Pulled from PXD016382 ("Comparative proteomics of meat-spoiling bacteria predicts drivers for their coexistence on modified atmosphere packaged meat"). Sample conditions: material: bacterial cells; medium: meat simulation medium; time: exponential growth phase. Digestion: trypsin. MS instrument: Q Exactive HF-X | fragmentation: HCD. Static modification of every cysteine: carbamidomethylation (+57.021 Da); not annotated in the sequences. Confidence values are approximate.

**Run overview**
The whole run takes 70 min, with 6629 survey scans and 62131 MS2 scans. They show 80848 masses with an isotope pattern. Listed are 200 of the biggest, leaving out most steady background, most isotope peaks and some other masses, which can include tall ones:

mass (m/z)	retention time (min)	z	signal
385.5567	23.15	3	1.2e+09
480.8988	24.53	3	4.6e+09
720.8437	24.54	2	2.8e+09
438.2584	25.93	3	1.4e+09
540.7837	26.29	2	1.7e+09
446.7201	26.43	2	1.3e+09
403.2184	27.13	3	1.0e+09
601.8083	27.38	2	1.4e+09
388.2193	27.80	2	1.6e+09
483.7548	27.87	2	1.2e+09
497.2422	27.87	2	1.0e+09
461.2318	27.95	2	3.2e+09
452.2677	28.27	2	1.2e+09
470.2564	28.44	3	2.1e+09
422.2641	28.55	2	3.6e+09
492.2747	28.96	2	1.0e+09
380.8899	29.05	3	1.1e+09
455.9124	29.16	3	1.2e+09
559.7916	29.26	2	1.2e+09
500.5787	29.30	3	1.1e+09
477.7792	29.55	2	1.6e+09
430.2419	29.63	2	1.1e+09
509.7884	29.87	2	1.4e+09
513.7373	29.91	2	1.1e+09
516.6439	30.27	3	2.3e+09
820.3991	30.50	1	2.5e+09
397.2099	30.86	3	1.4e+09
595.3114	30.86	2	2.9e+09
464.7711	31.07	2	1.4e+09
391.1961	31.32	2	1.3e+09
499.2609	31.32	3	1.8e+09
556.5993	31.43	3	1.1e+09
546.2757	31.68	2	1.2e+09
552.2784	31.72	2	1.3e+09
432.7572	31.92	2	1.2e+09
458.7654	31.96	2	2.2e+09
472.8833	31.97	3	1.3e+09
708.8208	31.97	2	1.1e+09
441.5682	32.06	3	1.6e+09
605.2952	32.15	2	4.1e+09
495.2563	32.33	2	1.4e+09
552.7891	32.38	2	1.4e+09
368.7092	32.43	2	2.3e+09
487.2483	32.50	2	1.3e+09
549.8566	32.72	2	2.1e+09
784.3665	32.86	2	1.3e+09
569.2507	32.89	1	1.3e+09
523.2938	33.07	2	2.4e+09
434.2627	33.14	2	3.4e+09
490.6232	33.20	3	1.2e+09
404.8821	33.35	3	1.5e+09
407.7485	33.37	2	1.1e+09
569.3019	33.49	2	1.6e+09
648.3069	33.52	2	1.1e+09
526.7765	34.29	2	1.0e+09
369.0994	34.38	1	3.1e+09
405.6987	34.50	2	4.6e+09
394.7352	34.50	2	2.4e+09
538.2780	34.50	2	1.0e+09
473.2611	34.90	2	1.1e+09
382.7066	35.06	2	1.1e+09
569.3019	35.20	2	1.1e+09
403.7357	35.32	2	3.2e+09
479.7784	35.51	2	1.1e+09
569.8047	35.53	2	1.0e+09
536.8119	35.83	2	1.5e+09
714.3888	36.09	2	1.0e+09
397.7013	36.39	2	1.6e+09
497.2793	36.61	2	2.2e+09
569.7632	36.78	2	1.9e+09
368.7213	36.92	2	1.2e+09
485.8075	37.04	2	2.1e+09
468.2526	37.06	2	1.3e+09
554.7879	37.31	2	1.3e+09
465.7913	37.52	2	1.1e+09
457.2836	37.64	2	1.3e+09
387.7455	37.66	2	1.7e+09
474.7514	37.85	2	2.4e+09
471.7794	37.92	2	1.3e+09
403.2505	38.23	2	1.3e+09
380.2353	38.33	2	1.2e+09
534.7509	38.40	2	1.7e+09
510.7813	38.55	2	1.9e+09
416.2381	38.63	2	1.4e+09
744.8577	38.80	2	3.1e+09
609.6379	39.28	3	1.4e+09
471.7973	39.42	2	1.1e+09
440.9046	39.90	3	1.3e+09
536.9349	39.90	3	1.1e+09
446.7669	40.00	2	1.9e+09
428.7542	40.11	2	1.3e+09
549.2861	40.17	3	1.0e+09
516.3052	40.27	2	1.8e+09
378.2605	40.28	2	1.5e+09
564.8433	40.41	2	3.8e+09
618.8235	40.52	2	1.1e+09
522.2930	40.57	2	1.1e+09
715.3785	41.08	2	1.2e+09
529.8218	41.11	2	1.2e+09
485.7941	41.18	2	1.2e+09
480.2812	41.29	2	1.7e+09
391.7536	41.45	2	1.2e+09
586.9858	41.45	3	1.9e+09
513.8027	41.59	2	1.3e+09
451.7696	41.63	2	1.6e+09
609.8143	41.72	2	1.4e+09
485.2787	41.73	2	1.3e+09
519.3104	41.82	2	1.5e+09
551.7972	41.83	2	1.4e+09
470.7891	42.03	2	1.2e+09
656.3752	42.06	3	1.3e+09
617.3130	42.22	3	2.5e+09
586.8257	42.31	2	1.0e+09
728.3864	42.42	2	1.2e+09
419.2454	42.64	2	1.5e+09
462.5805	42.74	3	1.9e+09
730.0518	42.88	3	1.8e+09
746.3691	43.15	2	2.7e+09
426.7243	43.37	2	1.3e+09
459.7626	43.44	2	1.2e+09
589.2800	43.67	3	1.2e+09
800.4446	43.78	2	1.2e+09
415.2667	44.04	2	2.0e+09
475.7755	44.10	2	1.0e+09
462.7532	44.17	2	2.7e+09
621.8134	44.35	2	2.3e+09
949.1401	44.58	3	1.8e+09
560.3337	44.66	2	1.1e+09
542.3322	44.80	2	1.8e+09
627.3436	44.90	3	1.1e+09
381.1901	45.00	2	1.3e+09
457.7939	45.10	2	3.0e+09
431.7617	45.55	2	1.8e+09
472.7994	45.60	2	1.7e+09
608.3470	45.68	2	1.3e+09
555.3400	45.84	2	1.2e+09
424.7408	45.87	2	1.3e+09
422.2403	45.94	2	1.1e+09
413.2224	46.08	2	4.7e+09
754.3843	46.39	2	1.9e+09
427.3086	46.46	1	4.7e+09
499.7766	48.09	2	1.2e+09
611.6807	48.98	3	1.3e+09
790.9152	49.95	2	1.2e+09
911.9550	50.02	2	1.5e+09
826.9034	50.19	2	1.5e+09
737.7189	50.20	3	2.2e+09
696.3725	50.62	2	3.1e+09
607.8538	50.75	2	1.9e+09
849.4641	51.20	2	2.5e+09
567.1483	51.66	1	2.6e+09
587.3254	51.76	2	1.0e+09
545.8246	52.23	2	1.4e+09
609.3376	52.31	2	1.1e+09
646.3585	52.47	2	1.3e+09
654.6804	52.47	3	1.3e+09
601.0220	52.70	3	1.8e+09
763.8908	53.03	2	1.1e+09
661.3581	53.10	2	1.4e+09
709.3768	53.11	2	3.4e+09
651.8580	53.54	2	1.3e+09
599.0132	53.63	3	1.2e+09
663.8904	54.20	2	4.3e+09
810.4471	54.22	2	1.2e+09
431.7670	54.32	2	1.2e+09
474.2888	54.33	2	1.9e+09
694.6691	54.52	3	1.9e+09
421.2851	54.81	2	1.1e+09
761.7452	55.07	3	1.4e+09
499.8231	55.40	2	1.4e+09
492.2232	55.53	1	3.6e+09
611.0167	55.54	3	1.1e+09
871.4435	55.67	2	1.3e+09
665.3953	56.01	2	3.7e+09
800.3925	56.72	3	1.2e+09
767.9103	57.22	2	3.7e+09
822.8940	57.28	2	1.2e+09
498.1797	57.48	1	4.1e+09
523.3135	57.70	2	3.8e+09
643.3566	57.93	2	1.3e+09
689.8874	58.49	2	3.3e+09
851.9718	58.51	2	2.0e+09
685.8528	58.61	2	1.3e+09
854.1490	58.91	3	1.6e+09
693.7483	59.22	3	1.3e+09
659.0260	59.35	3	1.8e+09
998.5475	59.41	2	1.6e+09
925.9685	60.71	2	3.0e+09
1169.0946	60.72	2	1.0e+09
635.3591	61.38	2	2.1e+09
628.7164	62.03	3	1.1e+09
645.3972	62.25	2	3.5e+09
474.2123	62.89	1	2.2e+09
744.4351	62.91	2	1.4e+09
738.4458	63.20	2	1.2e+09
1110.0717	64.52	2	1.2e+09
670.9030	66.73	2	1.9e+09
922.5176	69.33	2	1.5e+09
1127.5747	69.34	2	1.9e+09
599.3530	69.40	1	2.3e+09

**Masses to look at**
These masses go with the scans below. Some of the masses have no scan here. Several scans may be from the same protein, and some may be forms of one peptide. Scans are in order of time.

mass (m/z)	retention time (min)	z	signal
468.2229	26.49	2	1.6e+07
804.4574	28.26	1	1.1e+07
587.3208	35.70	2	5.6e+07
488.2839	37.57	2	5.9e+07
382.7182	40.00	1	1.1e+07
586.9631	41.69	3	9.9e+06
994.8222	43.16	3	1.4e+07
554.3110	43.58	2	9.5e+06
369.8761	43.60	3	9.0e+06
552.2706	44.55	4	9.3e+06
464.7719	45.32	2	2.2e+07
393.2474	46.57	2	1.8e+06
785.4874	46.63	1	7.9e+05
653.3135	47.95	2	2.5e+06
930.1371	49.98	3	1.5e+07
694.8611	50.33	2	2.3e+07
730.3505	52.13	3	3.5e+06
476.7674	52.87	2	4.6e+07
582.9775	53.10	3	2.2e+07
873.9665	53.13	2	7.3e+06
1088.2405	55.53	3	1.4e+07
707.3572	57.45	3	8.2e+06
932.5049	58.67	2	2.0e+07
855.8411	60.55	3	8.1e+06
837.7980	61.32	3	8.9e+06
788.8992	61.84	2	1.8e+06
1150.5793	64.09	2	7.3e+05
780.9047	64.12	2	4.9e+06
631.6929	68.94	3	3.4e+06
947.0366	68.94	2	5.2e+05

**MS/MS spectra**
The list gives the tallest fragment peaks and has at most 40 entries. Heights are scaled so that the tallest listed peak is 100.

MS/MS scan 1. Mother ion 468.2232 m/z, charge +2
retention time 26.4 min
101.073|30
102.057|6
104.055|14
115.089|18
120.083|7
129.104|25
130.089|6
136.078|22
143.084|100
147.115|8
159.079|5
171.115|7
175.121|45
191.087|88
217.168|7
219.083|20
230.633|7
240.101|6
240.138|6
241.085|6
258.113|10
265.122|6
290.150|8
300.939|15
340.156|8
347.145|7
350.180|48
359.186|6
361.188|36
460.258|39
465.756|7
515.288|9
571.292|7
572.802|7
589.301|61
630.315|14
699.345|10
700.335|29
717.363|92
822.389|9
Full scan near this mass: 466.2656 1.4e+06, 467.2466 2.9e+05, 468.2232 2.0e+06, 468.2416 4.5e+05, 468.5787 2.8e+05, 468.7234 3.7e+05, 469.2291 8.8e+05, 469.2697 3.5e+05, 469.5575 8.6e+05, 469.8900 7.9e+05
Marked peaks:
* 717.363 = y6+
* 191.087 = a2+
* 589.301 = y5+
* 350.180 = y6-H2O++
* 175.121 = y1+
* 460.258 = y4+
* 361.188 = y3+
* 101.073 = immonium Q
* 700.335 = y6-NH3+
* 219.083 = b2+
* 104.055 = immonium M
* 258.113 = int. QE
* 290.150 = y2+
* 571.292 = y5-H2O+
* 171.115 = int. VA
* 347.145 = b3+
* 230.633 = y4++
* 240.101 = int. QE-H2O
* 102.057 = immonium E
* 359.186 = y6++
Top hit: SMQEVADR
Assignment confidence: near certain

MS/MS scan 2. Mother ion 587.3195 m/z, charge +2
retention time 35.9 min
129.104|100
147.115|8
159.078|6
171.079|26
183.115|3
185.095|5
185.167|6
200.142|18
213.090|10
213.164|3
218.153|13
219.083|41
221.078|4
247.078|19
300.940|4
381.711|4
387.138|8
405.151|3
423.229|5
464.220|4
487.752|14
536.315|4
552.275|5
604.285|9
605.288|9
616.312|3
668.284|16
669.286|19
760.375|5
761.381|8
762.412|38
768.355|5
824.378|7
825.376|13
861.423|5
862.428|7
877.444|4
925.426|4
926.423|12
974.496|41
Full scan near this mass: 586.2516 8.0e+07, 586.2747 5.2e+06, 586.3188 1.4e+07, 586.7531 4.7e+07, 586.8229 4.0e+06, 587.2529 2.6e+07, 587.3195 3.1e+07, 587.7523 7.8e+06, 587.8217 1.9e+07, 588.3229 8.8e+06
Marked peaks:
* 129.104 = y1-H2O+
* 974.496 = y8+
* 762.412 = y6+
* 200.142 = b2+
* 487.752 = y8++
* 147.115 = y1+
* 552.275 = int. PDPEI
* 423.229 = y3+
* 536.315 = y4+
* 381.711 = y6++
* 877.444 = y7+
* 183.115 = b2-NH3+
Top hit: AKPDPEIFEK
Assignment confidence: near certain
Apparently also in the isolation window: DMTGVGM[+15.9949]MDAK (2+), giving y2+ 218.153, b2+ 247.078, b4+ 405.151, y4+ 464.220, y6+ 668.284, y8+ 824.378, y9+ 925.426

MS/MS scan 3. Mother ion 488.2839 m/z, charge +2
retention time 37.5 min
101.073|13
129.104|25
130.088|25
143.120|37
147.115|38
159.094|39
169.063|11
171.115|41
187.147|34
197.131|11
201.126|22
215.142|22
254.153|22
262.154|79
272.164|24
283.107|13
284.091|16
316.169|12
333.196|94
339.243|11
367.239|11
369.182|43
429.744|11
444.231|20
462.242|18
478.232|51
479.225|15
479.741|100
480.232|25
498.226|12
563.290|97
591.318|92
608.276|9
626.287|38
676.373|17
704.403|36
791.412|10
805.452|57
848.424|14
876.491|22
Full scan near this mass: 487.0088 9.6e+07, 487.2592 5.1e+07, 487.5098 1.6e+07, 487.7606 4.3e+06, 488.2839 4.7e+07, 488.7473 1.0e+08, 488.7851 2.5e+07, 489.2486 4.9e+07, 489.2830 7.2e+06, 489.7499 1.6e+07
Marked peaks:
* 591.318 = y5+
* 262.154 = y2+
* 805.452 = y7+
* 478.232 = y4+
* 171.115 = b2+
* 143.120 = a2+
* 704.403 = y6+
* 272.164 = b3+
* 254.153 = b3-H2O+
* 876.491 = y8+
* 367.239 = b4-H2O+
* 429.744 = y8-H2O++
Top hit: VATLITDSR
Assignment confidence: near certain

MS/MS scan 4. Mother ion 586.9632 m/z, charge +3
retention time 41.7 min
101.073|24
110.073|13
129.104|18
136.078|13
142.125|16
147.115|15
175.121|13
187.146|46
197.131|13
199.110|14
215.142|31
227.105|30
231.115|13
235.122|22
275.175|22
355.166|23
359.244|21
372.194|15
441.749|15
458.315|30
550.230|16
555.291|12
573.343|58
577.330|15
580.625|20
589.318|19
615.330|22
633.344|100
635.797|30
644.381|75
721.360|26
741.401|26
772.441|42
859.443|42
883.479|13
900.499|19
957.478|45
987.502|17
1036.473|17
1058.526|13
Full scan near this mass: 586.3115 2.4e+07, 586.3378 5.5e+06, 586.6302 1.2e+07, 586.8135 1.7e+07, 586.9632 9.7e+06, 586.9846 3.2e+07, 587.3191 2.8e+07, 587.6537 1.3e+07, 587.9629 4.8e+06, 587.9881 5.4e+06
Marked peaks:
* 635.797 = y11++
* 721.360 = y6+
* 101.073 = a1+
* 275.175 = y2+
* 580.625 = p-H2O+++
* 129.104 = y1-H2O+
* 1036.473 = y9+
* 147.115 = y1+
* 372.194 = b3-NH3+
* 110.073 = immonium H
* 136.078 = immonium Y
Top hit: QFLVPHAEDPEGYQK via the M+1 peak
Assignment confidence: likely

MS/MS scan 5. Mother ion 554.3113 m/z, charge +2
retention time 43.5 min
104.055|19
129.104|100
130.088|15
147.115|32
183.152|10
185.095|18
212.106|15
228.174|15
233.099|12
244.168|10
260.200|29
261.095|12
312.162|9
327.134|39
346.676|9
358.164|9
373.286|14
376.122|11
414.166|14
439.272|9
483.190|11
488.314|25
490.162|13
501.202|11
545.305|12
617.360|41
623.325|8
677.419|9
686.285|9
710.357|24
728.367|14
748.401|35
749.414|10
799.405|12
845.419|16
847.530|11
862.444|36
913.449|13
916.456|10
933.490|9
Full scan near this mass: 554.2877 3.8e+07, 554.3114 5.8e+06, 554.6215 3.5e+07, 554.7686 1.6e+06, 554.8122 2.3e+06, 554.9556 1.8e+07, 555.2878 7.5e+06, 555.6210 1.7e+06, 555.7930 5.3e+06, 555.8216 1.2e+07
Marked peaks:
* 104.055 = immonium M
* 261.095 = b2+
* 233.099 = a2+
* 545.305 = p-H2O++
* 847.530 = y7+
* 916.456 = b8-NH3+
* 677.419 = y5+
* 933.490 = b8+
Top hit: EMVANFLKR
Assignment confidence: toss-up

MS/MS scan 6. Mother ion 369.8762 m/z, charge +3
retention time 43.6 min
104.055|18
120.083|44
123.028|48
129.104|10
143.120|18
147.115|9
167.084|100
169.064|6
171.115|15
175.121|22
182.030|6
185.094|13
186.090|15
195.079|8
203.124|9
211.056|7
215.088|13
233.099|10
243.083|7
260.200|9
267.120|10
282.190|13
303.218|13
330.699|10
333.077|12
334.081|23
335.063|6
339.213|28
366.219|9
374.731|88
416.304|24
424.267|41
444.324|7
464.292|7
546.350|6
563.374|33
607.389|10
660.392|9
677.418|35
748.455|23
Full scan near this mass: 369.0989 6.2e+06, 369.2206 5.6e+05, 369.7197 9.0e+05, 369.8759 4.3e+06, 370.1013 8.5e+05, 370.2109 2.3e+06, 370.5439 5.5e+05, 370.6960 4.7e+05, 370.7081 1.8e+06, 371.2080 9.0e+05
Marked peaks:
* 374.731 = y6++
* 120.083 = immonium F
* 424.267 = y7++
* 677.418 = y5+
* 563.374 = y4+
* 339.213 = y5++
* 416.304 = y3+
* 748.455 = y6+
* 175.121 = y1+
* 143.120 = int. VA-CO
* 104.055 = immonium M
* 171.115 = int. VA
* 186.090 = int. AN
* 303.218 = y2+
* 282.190 = y4++
* 330.699 = y5-NH3++
* 233.099 = a2+
* 660.392 = y5-NH3+
* 366.219 = y6-NH3++
* 243.083 = b2-H2O+
* 546.350 = y4-NH3+
Top hit: EMVANFLKR
Assignment confidence: near certain

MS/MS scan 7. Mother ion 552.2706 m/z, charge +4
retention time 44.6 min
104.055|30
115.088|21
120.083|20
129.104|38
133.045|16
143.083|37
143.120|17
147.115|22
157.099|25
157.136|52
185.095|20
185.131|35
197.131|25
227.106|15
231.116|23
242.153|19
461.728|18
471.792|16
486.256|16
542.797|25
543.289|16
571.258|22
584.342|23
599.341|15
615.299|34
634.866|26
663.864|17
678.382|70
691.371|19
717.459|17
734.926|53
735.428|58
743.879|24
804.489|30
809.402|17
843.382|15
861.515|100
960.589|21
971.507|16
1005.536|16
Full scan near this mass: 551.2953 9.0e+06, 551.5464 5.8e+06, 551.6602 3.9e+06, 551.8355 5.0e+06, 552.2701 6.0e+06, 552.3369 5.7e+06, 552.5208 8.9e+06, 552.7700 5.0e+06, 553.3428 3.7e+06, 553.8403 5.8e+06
Marked peaks:
* 129.104 = y1-H2O+
* 615.299 = y16+++
* 104.055 = immonium M
* 542.797 = y10++
* 743.879 = y13++
* 571.258 = b5-H2O+
* 147.115 = y1+
* 120.083 = immonium F
* 461.728 = y16++++
* 663.864 = y12++
* 809.402 = y14++
* 133.045 = immonium C(cam)
* 486.256 = y9++
* 971.507 = y9+
* 599.341 = y11++
Top hit: QFSPEMCEIIKDNTTHGAK
Assignment confidence: near certain
Apparently also in the isolation window: AAVGSTLSGIVK (2+), giving b2+ 143.083, b3+ 242.153, y7+ 717.459, y8+ 804.489, y9+ 861.515, y10+ 960.589

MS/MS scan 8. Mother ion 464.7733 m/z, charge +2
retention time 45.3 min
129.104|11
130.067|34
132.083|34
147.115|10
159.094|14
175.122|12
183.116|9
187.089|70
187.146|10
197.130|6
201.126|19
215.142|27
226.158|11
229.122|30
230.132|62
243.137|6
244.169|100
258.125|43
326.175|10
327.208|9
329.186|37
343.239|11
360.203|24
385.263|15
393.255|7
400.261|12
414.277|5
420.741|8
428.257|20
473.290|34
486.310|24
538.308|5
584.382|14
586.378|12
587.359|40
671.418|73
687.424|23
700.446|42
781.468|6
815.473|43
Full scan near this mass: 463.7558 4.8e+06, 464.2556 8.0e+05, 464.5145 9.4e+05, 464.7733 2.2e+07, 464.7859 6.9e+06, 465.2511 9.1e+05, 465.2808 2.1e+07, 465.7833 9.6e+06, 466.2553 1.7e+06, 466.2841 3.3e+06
Marked peaks:
* 244.169 = y2+
* 671.418 = y7+
* 230.132 = a2+
* 258.125 = b2+
* 329.186 = int. SGLA
* 159.094 = immonium W
* 584.382 = y6+
* 129.104 = y1-H2O+
* 226.158 = y2-H2O+
* 343.239 = y3+
* 147.115 = y1+
* 327.208 = y7-H2O++
* 420.741 = y8-NH3++
* 414.277 = y4+
Top hit: AWSGLAVPK
Assignment confidence: near certain

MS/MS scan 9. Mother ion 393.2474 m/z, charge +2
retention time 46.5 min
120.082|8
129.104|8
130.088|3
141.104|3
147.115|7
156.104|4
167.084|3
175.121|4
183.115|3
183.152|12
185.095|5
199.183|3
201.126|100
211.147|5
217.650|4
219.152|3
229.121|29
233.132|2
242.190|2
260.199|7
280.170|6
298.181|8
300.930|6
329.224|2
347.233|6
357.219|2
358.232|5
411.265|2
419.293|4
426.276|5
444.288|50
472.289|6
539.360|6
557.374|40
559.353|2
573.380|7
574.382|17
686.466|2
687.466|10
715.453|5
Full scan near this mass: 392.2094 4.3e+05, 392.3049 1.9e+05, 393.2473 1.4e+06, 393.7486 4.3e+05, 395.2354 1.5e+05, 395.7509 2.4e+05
Marked peaks:
* 201.126 = a2+
* 444.288 = y4+
* 557.374 = y5+
* 229.121 = b2+
* 183.152 = int. IP-CO
* 129.104 = y1-H2O+
* 298.181 = int. IPS
* 147.115 = y1+
* 260.199 = y2+
* 347.233 = y3+
* 280.170 = int. IPS-H2O
* 539.360 = y5-H2O+
* 426.276 = y4-H2O+
* 211.147 = int. IP
* 185.095 = int. PS
* 130.088 = y1-NH3+
* 167.084 = int. PS-H2O
* 411.265 = int. IIPS
* 242.190 = y2-H2O+
* 329.224 = y3-H2O+
Top hit: DIIPSIK
Assignment confidence: very likely

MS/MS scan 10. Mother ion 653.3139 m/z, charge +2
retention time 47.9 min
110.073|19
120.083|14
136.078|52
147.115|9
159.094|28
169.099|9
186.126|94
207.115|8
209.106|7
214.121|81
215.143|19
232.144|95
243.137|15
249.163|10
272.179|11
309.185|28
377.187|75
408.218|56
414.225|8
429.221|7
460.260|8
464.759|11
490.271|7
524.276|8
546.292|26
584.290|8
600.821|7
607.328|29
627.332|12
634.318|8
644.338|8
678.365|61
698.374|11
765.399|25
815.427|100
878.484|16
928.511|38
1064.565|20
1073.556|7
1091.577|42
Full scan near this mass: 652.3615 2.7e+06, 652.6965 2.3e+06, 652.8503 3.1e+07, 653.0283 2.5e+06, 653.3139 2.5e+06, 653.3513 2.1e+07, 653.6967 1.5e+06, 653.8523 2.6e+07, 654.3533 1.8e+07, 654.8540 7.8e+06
Marked peaks:
* 136.078 = immonium Y
* 120.083 = immonium F
* 147.115 = y1+
Top hit: FDYFVSGDEVK
Assignment confidence: toss-up

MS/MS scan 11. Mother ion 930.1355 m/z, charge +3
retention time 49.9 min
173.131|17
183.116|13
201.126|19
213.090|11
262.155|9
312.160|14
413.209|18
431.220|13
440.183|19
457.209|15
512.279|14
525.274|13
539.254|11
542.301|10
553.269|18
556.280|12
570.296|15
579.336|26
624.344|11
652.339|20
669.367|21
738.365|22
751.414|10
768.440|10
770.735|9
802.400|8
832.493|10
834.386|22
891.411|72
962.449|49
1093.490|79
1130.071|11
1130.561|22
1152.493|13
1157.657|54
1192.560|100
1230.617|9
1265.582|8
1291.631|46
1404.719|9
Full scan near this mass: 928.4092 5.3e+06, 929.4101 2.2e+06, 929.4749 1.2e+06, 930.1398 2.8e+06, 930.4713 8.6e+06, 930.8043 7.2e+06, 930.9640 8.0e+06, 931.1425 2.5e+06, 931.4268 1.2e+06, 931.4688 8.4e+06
Marked peaks:
* 1157.657 = y10+
* 579.336 = y10++
* 201.126 = b2+
* 413.209 = b4-H2O+
* 173.131 = a2+
* 512.279 = b5-H2O+
* 312.160 = b3-H2O+
* 183.116 = b2-H2O+
* 431.220 = b4+
* 832.493 = y7+
Top hit: VTETVAQNDVEDGCIPDITEVDIKK
Assignment confidence: toss-up
Apparently also in the isolation window: IGDGNLVVMAGPCSVESR (2+), giving y2+ 262.155, b5+ 457.209, b6+ 570.296, b7+ 669.367, b8+ 768.440, y7+ 834.386, y8+ 891.411, y9+ 962.449, y10+ 1093.490, y11+ 1192.560, y12+ 1291.631, y13+ 1404.719

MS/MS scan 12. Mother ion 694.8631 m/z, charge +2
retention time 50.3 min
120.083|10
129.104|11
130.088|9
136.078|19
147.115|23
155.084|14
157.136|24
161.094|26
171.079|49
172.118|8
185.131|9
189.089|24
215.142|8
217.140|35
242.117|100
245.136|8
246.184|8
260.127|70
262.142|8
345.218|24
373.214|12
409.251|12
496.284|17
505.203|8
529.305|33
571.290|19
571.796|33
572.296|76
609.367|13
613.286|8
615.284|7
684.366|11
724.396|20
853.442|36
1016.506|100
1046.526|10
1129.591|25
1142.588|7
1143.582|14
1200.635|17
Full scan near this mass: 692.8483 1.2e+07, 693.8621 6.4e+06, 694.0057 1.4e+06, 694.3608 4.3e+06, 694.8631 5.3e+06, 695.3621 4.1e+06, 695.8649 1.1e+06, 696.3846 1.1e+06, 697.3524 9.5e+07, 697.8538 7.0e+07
Marked peaks:
* 1016.506 = y8+
* 242.117 = b3-H2O+
* 260.127 = b3+
* 171.079 = b2-H2O+
* 853.442 = y7+
* 161.094 = a2+
* 1129.591 = y9+
* 189.089 = b2+
* 157.136 = int. AI-CO
* 345.218 = a4+
* 147.115 = y1+
* 724.396 = y6+
* 136.078 = immonium Y
* 1200.635 = y10+
* 496.284 = y4+
* 609.367 = y5+
* 409.251 = y3+
* 373.214 = b4+
* 129.104 = y1-H2O+
* 130.088 = y1-NH3+
* 185.131 = int. AI
* 246.184 = y2+
Top hit: TSAIYEDLSYVK
Assignment confidence: near certain

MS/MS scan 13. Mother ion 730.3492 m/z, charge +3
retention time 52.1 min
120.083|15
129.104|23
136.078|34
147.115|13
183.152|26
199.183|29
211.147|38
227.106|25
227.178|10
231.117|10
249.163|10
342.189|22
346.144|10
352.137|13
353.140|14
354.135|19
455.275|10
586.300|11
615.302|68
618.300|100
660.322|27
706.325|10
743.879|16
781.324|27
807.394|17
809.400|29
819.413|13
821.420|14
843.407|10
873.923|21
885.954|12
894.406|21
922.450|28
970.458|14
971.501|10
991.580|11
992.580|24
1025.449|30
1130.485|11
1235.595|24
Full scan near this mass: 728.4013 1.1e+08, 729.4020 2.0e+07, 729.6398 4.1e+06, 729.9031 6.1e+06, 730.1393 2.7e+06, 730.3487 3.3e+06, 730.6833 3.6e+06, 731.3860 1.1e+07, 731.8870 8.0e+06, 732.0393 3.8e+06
Against scan 7, the neutral mass is about 17.03 Da lighter. The peaks in common include that scan's y1+, y9+, y13++, y14++ and y16+++.
Marked peaks:
* 615.302 = y16+++
* 809.400 = y14++
* 922.450 = y16++
* 129.104 = y1-H2O+
* 873.923 = y15++
* 743.879 = y13++
* 120.083 = immonium F
* 147.115 = y1+
* 971.501 = y9+
* 346.144 = b3+
* 843.407 = y8+
* 231.117 = a2+
Top hit: [-17.0265]-QFSPEMCEIIKDNTTHGAK
Assignment confidence: very likely

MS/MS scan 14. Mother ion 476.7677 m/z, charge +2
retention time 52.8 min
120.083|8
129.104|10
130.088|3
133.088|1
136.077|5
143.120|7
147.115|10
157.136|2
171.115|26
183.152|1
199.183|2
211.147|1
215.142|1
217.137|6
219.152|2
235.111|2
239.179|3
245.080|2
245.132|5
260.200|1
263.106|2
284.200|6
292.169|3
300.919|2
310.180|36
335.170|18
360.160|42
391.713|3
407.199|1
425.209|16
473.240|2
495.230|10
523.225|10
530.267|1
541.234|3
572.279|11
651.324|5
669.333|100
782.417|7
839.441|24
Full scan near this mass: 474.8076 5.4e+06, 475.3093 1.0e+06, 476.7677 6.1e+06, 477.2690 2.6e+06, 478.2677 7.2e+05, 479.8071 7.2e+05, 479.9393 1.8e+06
Marked peaks:
* 669.333 = y5+
* 360.160 = int. PFD
* 310.180 = y2+
* 171.115 = b2+
* 839.441 = y7+
* 335.170 = y5++
* 425.209 = y3+
* 572.279 = y4+
* 523.225 = int. PFDY
* 147.115 = y1+
* 129.104 = y1-H2O+
* 120.083 = immonium F
* 782.417 = y6+
* 143.120 = a2+
* 217.137 = int. PF-CO
* 284.200 = b3+
* 245.132 = int. PF
* 651.324 = y5-H2O+
* 136.077 = immonium Y
* 391.713 = y6++
* 292.169 = y2-H2O+
* 130.088 = y1-NH3+
* 235.111 = int. FD-CO
* 263.106 = int. FD
* 407.199 = y3-H2O+
* 211.147 = int. LP
* 183.152 = int. LP-CO
Top hit: LGLPFDYK
Assignment confidence: near certain

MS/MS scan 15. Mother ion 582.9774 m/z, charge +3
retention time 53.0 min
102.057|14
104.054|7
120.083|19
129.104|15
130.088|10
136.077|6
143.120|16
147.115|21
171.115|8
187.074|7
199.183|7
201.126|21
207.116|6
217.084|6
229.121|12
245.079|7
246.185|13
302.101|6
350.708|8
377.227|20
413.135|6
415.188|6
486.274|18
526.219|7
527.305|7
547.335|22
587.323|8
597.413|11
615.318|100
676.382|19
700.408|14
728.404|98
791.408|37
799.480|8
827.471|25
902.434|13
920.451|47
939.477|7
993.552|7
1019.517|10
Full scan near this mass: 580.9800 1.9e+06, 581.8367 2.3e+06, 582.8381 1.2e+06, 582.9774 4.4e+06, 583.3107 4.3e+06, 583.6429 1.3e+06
Marked peaks:
* 615.318 = b5+
* 728.404 = b6+
* 920.451 = y8+
* 791.408 = y7+
* 827.471 = b7+
* 547.335 = y5+
* 201.126 = int. LD-CO
* 147.115 = y1+
* 377.227 = y3+
* 676.382 = y6+
* 486.274 = b4+
* 143.120 = int. GL-CO
* 129.104 = y1-H2O+
* 700.408 = a6+
* 102.057 = immonium E
* 246.185 = y2+
* 902.434 = y8-H2O+
* 229.121 = int. LD
* 1019.517 = y9+
* 130.088 = y1-NH3+
* 171.115 = int. GL
* 799.480 = a7+
* 587.323 = a5+
* 245.079 = int. DE
* 104.054 = immonium M
* 187.074 = int. EG
* 302.101 = int. DEG
* 217.084 = int. DE-CO
* 415.188 = int. DEGL
Top hit: TRLDEIVEDEGLMVK
Assignment confidence: near certain

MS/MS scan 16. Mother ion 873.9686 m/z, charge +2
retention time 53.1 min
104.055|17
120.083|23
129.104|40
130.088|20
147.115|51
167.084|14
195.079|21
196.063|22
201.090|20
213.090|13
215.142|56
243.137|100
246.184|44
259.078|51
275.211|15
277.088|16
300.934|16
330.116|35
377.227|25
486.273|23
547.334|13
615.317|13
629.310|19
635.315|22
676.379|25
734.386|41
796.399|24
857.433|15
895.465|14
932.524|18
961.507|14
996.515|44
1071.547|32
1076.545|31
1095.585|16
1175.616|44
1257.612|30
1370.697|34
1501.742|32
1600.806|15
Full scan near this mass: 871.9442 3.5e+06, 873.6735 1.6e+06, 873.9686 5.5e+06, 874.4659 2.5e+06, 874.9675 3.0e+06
Same neutral mass as scan 15, at another charge and at about the same time. The peaks in common include that scan's b4+, b5+, y1+, y2+, y3+, y5+ and y6+.
Marked peaks:
* 147.115 = y1+
* 246.184 = y2+
* 129.104 = y1-H2O+
* 1370.697 = b12+
* 1501.742 = b13+
* 1071.547 = b9+
* 1257.612 = b11+
* 377.227 = y3+
* 676.379 = y6+
* 486.273 = b4+
* 130.088 = y1-NH3+
* 629.310 = b11++
* 104.055 = immonium M
* 1600.806 = b14+
* 547.334 = y5+
* 615.317 = b5+
Top hit: TRLDEIVEDEGLMVK
Assignment confidence: very likely

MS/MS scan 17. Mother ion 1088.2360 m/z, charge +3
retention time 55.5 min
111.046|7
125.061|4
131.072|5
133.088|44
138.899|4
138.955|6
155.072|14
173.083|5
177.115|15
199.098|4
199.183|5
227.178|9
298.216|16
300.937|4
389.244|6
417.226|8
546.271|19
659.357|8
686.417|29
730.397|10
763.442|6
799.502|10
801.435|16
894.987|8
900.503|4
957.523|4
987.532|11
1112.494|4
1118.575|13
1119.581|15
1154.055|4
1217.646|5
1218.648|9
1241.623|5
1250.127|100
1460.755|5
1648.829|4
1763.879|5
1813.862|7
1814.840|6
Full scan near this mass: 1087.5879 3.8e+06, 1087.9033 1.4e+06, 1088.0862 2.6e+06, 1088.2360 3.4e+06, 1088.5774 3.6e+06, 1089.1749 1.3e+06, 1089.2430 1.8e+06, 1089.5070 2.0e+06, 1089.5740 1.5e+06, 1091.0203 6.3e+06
Marked peaks: nothing assigned
Top hit: unknown

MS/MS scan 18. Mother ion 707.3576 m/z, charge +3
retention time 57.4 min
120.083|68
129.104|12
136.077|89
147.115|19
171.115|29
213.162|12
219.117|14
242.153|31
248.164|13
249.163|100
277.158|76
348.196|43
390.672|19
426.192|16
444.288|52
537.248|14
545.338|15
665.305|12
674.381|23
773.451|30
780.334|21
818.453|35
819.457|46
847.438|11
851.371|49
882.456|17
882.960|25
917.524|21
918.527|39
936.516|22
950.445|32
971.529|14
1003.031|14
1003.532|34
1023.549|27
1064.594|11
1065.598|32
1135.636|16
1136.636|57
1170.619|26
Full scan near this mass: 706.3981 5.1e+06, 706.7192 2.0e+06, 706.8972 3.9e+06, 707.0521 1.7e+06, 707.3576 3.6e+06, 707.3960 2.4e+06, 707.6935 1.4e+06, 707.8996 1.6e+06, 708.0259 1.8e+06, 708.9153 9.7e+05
Marked peaks:
* 136.077 = immonium Y
* 120.083 = immonium F
* 851.371 = b9+
* 950.445 = b10+
* 773.451 = y7+
* 1023.549 = y9+
* 1170.619 = y10+
* 674.381 = y6+
* 936.516 = y8+
* 780.334 = b8+
* 147.115 = y1+
* 390.672 = b8++
* 426.192 = b9++
* 537.248 = b6+
* 665.305 = b7+
* 129.104 = y1-H2O+
Top hit: ADHAAAQDAVFSYVDEALVK
Assignment confidence: near certain
Apparently also in the isolation window: YLAFVCLTPVTK (2+), giving y2+ 248.164, b2+ 277.158, b3+ 348.196, y4+ 444.288, y5+ 545.338, y7+ 818.453, y8+ 917.524, y9+ 1064.594, y10+ 1135.636

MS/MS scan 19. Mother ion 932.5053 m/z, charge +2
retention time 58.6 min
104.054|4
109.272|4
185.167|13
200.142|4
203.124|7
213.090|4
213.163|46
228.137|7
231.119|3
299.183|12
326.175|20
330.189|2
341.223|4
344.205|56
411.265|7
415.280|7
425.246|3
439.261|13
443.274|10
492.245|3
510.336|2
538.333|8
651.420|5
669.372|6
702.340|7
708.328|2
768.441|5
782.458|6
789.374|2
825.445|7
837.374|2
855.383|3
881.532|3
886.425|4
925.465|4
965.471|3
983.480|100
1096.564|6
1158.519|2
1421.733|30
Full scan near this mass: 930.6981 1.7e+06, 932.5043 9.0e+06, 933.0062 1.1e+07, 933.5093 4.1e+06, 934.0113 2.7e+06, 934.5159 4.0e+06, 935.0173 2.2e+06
Marked peaks:
* 983.480 = y9+
* 344.205 = b3+
* 213.163 = b2+
* 1421.733 = y13+
* 326.175 = int. PDL
* 439.261 = int. PDLI
* 185.167 = a2+
* 443.274 = b4+
* 415.280 = a4+
* 203.124 = int. MV-CO
* 702.340 = y6+
* 1096.564 = y10+
* 768.441 = b7+
* 213.090 = int. PD
* 886.425 = y8+
* 104.054 = immonium M
* 965.471 = y9-H2O+
* 231.119 = int. MV
* 425.246 = int. VPDL
* 492.245 = y9++
* 881.532 = b8+
* 789.374 = y7+
Top hit: VIMVPDLIPPSPEAEEK
Assignment confidence: near certain

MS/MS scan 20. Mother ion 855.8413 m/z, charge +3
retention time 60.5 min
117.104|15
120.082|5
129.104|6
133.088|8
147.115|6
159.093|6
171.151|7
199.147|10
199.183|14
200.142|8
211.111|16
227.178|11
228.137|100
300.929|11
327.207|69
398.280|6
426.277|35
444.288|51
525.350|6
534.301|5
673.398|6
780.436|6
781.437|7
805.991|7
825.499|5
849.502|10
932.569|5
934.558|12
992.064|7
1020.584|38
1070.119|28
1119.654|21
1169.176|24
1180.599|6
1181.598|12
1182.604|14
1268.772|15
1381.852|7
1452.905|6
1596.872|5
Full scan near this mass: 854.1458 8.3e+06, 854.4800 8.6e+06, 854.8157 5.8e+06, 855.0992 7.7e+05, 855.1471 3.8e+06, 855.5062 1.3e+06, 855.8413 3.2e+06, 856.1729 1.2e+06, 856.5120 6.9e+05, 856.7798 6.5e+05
Marked peaks:
* 228.137 = b2+
* 327.207 = b3+
* 444.288 = y4+
* 1020.584 = y21++
* 426.277 = b4+
* 1070.119 = y22++
* 1119.654 = y23++
* 211.111 = b2-NH3+
* 1268.772 = y12+
* 199.183 = int. II-CO
* 934.558 = y19++
* 227.178 = int. II
* 849.502 = y17++
* 199.147 = int. VV
* 200.142 = a2+
* 1381.852 = y13+
* 171.151 = int. VV-CO
* 805.991 = y16++
* 992.064 = y20++
* 147.115 = y1+
* 129.104 = y1-H2O+
* 1452.905 = y14+
* 525.350 = b5+
* 398.280 = a4+
Top hit: VQVVVGDGLSSAAIGANIKDIIPSIK via the M+1 peak
Assignment confidence: near certain

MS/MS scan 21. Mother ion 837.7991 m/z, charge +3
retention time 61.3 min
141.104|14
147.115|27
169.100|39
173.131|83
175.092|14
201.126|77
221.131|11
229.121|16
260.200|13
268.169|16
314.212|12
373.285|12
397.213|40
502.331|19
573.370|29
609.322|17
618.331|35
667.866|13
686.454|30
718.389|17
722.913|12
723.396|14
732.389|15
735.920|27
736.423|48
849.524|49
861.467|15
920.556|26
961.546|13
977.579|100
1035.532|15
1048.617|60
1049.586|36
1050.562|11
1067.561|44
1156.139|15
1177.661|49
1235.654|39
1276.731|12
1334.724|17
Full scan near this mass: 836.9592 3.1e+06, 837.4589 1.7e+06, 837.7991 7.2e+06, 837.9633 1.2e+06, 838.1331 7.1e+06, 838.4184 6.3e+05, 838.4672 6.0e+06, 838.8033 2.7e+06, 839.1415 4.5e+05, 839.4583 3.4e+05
Marked peaks:
* 977.579 = y9+
* 173.131 = a2+
* 201.126 = b2+
* 1048.617 = y10+
* 849.524 = y7+
* 1177.661 = y11+
* 1067.561 = b11+
* 397.213 = int. PAVE
* 1235.654 = b13+
* 169.100 = int. PA
* 618.331 = b13++
* 686.454 = y6+
* 573.370 = y5+
* 147.115 = y1+
* 920.556 = y8+
* 502.331 = y4+
* 609.322 = b13-H2O++
* 1334.724 = b14+
* 268.169 = int. PAV
* 229.121 = int. VE
* 1156.139 = y23++
* 732.389 = b15++
* 141.104 = int. PA-CO
* 260.200 = y2+
* 667.866 = b14++
* 722.913 = y14++
* 373.285 = y3+
* 314.212 = b3+
* 1276.731 = y12+
Top hit: TVISNIHSGGTPAVEAGAYIAELIK
Assignment confidence: near certain

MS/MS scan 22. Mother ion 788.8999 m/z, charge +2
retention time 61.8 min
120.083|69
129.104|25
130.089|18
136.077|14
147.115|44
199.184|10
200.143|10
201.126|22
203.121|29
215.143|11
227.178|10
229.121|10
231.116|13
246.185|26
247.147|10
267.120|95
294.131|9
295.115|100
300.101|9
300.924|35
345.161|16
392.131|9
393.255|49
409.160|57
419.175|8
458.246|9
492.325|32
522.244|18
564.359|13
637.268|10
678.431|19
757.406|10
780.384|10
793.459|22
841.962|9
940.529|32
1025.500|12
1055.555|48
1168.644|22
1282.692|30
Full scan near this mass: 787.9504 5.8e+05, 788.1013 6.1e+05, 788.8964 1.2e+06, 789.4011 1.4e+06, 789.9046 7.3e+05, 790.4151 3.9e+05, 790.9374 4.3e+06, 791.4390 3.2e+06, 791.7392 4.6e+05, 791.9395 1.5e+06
Marked peaks:
* 295.115 = b2+
* 267.120 = a2+
* 120.083 = immonium F
* 409.160 = b3+
* 393.255 = y3+
* 1055.555 = y9+
* 147.115 = y1+
* 940.529 = y8+
* 492.325 = y4+
* 1282.692 = y11+
* 246.185 = y2+
* 129.104 = y1-H2O+
* 1168.644 = y10+
* 793.459 = y7+
* 201.126 = int. LD-CO
* 678.431 = y6+
* 522.244 = b4+
* 130.089 = y1-NH3+
* 345.161 = b3-CH4SO+
* 231.116 = b2-CH4SO+
* 780.384 = p-NH3++
* 229.121 = int. LD
* 637.268 = b5+
* 247.147 = int. VF
* 392.131 = b3-NH3+
* 458.246 = b4-CH4SO+
Top hit: M[+15.9949]FNLDFDSVVFVK
Assignment confidence: near certain

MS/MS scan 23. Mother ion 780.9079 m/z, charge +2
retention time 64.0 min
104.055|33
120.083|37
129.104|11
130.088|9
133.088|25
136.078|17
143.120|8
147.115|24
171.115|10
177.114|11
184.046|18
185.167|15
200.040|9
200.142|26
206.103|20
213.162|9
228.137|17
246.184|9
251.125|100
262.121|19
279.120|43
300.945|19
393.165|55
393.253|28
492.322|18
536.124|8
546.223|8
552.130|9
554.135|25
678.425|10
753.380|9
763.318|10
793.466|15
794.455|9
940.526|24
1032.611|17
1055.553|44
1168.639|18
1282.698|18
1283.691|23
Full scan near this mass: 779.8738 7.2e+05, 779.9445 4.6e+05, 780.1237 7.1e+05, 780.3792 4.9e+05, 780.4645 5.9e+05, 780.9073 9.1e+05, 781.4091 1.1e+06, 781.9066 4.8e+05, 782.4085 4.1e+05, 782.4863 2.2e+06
Relative to scan 22, this peptide measures about 15.98 Da lighter. Shared peaks include scan 22's y1+, y2+, y3+, y4+, y6+, y8+, y9+ and y10+.
Marked peaks:
* 251.125 = a2+
* 393.165 = b3+
* 1055.553 = y9+
* 279.120 = b2+
* 120.083 = immonium F
* 104.055 = immonium M
* 393.253 = y3+
* 200.142 = int. NL-CO
* 147.115 = y1+
* 940.526 = y8+
* 262.121 = int. FN
* 492.322 = y4+
* 1168.639 = y10+
* 228.137 = int. NL
* 129.104 = y1-H2O+
* 678.425 = y6+
* 130.088 = y1-NH3+
* 246.184 = y2+
Top hit: MFNLDFDSVVFVK
Assignment confidence: very likely

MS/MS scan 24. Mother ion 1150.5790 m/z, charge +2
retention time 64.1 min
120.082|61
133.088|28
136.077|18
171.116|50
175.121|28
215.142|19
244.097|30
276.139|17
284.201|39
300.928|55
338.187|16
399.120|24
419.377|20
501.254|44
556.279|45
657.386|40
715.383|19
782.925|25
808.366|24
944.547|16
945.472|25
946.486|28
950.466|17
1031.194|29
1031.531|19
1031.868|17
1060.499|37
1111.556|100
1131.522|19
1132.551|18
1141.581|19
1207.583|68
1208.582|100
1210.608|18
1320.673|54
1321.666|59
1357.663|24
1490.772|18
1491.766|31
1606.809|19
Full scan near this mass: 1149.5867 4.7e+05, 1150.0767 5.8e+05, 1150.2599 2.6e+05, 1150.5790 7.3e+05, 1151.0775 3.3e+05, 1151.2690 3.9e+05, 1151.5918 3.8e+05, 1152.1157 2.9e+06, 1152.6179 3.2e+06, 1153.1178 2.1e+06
Marked peaks:
* 1208.582 = y9+ isotope
* 1207.583 = y9+
* 120.082 = immonium F
* 1321.666 = y10+ isotope
* 1320.673 = y10+
* 171.116 = b2+
* 501.254 = y3+
* 284.201 = b3+
* 1060.499 = y8+
* 1491.766 = y12+ isotope
* 175.121 = y1+
* 945.472 = y7+
* 808.366 = b7+
* 715.383 = y5+
* 136.077 = immonium Y
* 1490.772 = y12+
* 338.187 = y2+
Top hit: AVIFDM[+15.9949]DGLIFDTETLYYR via the M+2 peak
Assignment confidence: near certain

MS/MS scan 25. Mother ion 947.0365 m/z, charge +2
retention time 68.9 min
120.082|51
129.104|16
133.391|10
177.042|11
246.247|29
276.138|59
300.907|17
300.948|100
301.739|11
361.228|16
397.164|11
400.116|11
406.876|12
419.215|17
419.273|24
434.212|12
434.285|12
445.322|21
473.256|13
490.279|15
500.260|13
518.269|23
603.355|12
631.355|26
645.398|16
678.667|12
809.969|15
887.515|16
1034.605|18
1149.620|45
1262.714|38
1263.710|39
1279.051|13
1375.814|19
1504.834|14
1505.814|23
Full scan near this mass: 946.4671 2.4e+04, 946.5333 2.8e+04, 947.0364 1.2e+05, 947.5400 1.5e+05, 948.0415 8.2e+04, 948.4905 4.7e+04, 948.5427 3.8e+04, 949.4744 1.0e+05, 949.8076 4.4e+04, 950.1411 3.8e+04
Marked peaks:
* 276.138 = b3+
* 120.082 = immonium F
* 1149.620 = y10+
* 1263.710 = y11+ isotope
* 1262.714 = y11+
* 631.355 = b6+
* 518.269 = b5+
* 445.322 = y4+
* 1375.814 = y12+
* 1034.605 = y9+
* 645.398 = y6+
* 129.104 = y1-H2O+
* 887.515 = y8+
* 1504.834 = y13+
* 500.260 = b5-H2O+
* 603.355 = a6+
Top hit: AGFIELLDFLEAEGIKK
Assignment confidence: near certain

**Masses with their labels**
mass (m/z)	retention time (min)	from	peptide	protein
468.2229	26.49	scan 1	SMQEVADR	HAD family phosphatase (A0AAW9K307)
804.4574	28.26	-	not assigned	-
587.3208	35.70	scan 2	AKPDPEIFEK	HAD family phosphatase (A0AAW9K307)
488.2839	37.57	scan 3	VATLITDSR	HAD family phosphatase (A0AAW9K307)
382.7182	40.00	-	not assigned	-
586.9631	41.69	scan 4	QFLVPHAEDPEGYQK via the M+1 peak (uncertain)	eutC, if the peptide is right
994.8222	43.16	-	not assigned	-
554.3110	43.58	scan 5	EMVANFLKR (uncertain)	HAD family phosphatase (A0AAW9K307), if the peptide is right
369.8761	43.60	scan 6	EMVANFLKR	HAD family phosphatase (A0AAW9K307)
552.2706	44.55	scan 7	QFSPEMCEIIKDNTTHGAK	eutC
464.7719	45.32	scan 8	AWSGLAVPK	HAD family phosphatase (A0AAW9K307)
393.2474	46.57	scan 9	DIIPSIK	eutC
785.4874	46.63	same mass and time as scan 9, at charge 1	DIIPSIK	eutC
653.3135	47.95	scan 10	FDYFVSGDEVK (uncertain)	HAD family phosphatase (A0AAW9K307), if the peptide is right
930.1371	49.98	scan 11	VTETVAQNDVEDGCIPDITEVDIKK (uncertain)	eutC, if the peptide is right
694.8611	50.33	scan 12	TSAIYEDLSYVK	HAD family phosphatase (A0AAW9K307)
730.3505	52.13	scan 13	[-17.0265]-QFSPEMCEIIKDNTTHGAK	eutC
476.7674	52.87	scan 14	LGLPFDYK	HAD family phosphatase (A0AAW9K307)
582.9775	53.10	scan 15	TRLDEIVEDEGLMVK	HAD family phosphatase (A0AAW9K307)
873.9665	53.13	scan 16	TRLDEIVEDEGLMVK	HAD family phosphatase (A0AAW9K307)
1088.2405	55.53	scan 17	not assigned	-
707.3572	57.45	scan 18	ADHAAAQDAVFSYVDEALVK	eutC
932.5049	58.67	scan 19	VIMVPDLIPPSPEAEEK	HAD family phosphatase (A0AAW9K307)
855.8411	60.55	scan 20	VQVVVGDGLSSAAIGANIKDIIPSIK via the M+1 peak	eutC
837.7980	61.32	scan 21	TVISNIHSGGTPAVEAGAYIAELIK	eutC
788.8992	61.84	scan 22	M[+15.9949]FNLDFDSVVFVK	eutC
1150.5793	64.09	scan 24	AVIFDM[+15.9949]DGLIFDTETLYYR via the M+2 peak	HAD family phosphatase (A0AAW9K307)
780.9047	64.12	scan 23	MFNLDFDSVVFVK	eutC
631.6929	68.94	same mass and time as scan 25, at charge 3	AGFIELLDFLEAEGIKK	HAD family phosphatase (A0AAW9K307)
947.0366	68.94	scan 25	AGFIELLDFLEAEGIKK	HAD family phosphatase (A0AAW9K307)

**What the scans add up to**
- Scans 1, 2, 3, 6, 8, 12, 14, 15, 16, 19, 24 and 25: 11 peptides of HAD family phosphatase (RAK27_16300, A0AAW9K307). These scans cover residues 6-40, 67-107, 116-124, 143-161 and 184-212 of its 220 residues. Scans 5 and 10 may belong here too.
- Scans 7, 9, 13, 18, 20, 21, 22 and 23: 6 peptides of Ethanolamine ammonia-lyase small subunit (eutC, A0AAW9JZT4). These scans cover residues 104-123, 149-193, 198-210 and 263-287 of its 303 residues. Scans 4 and 11 may belong here too.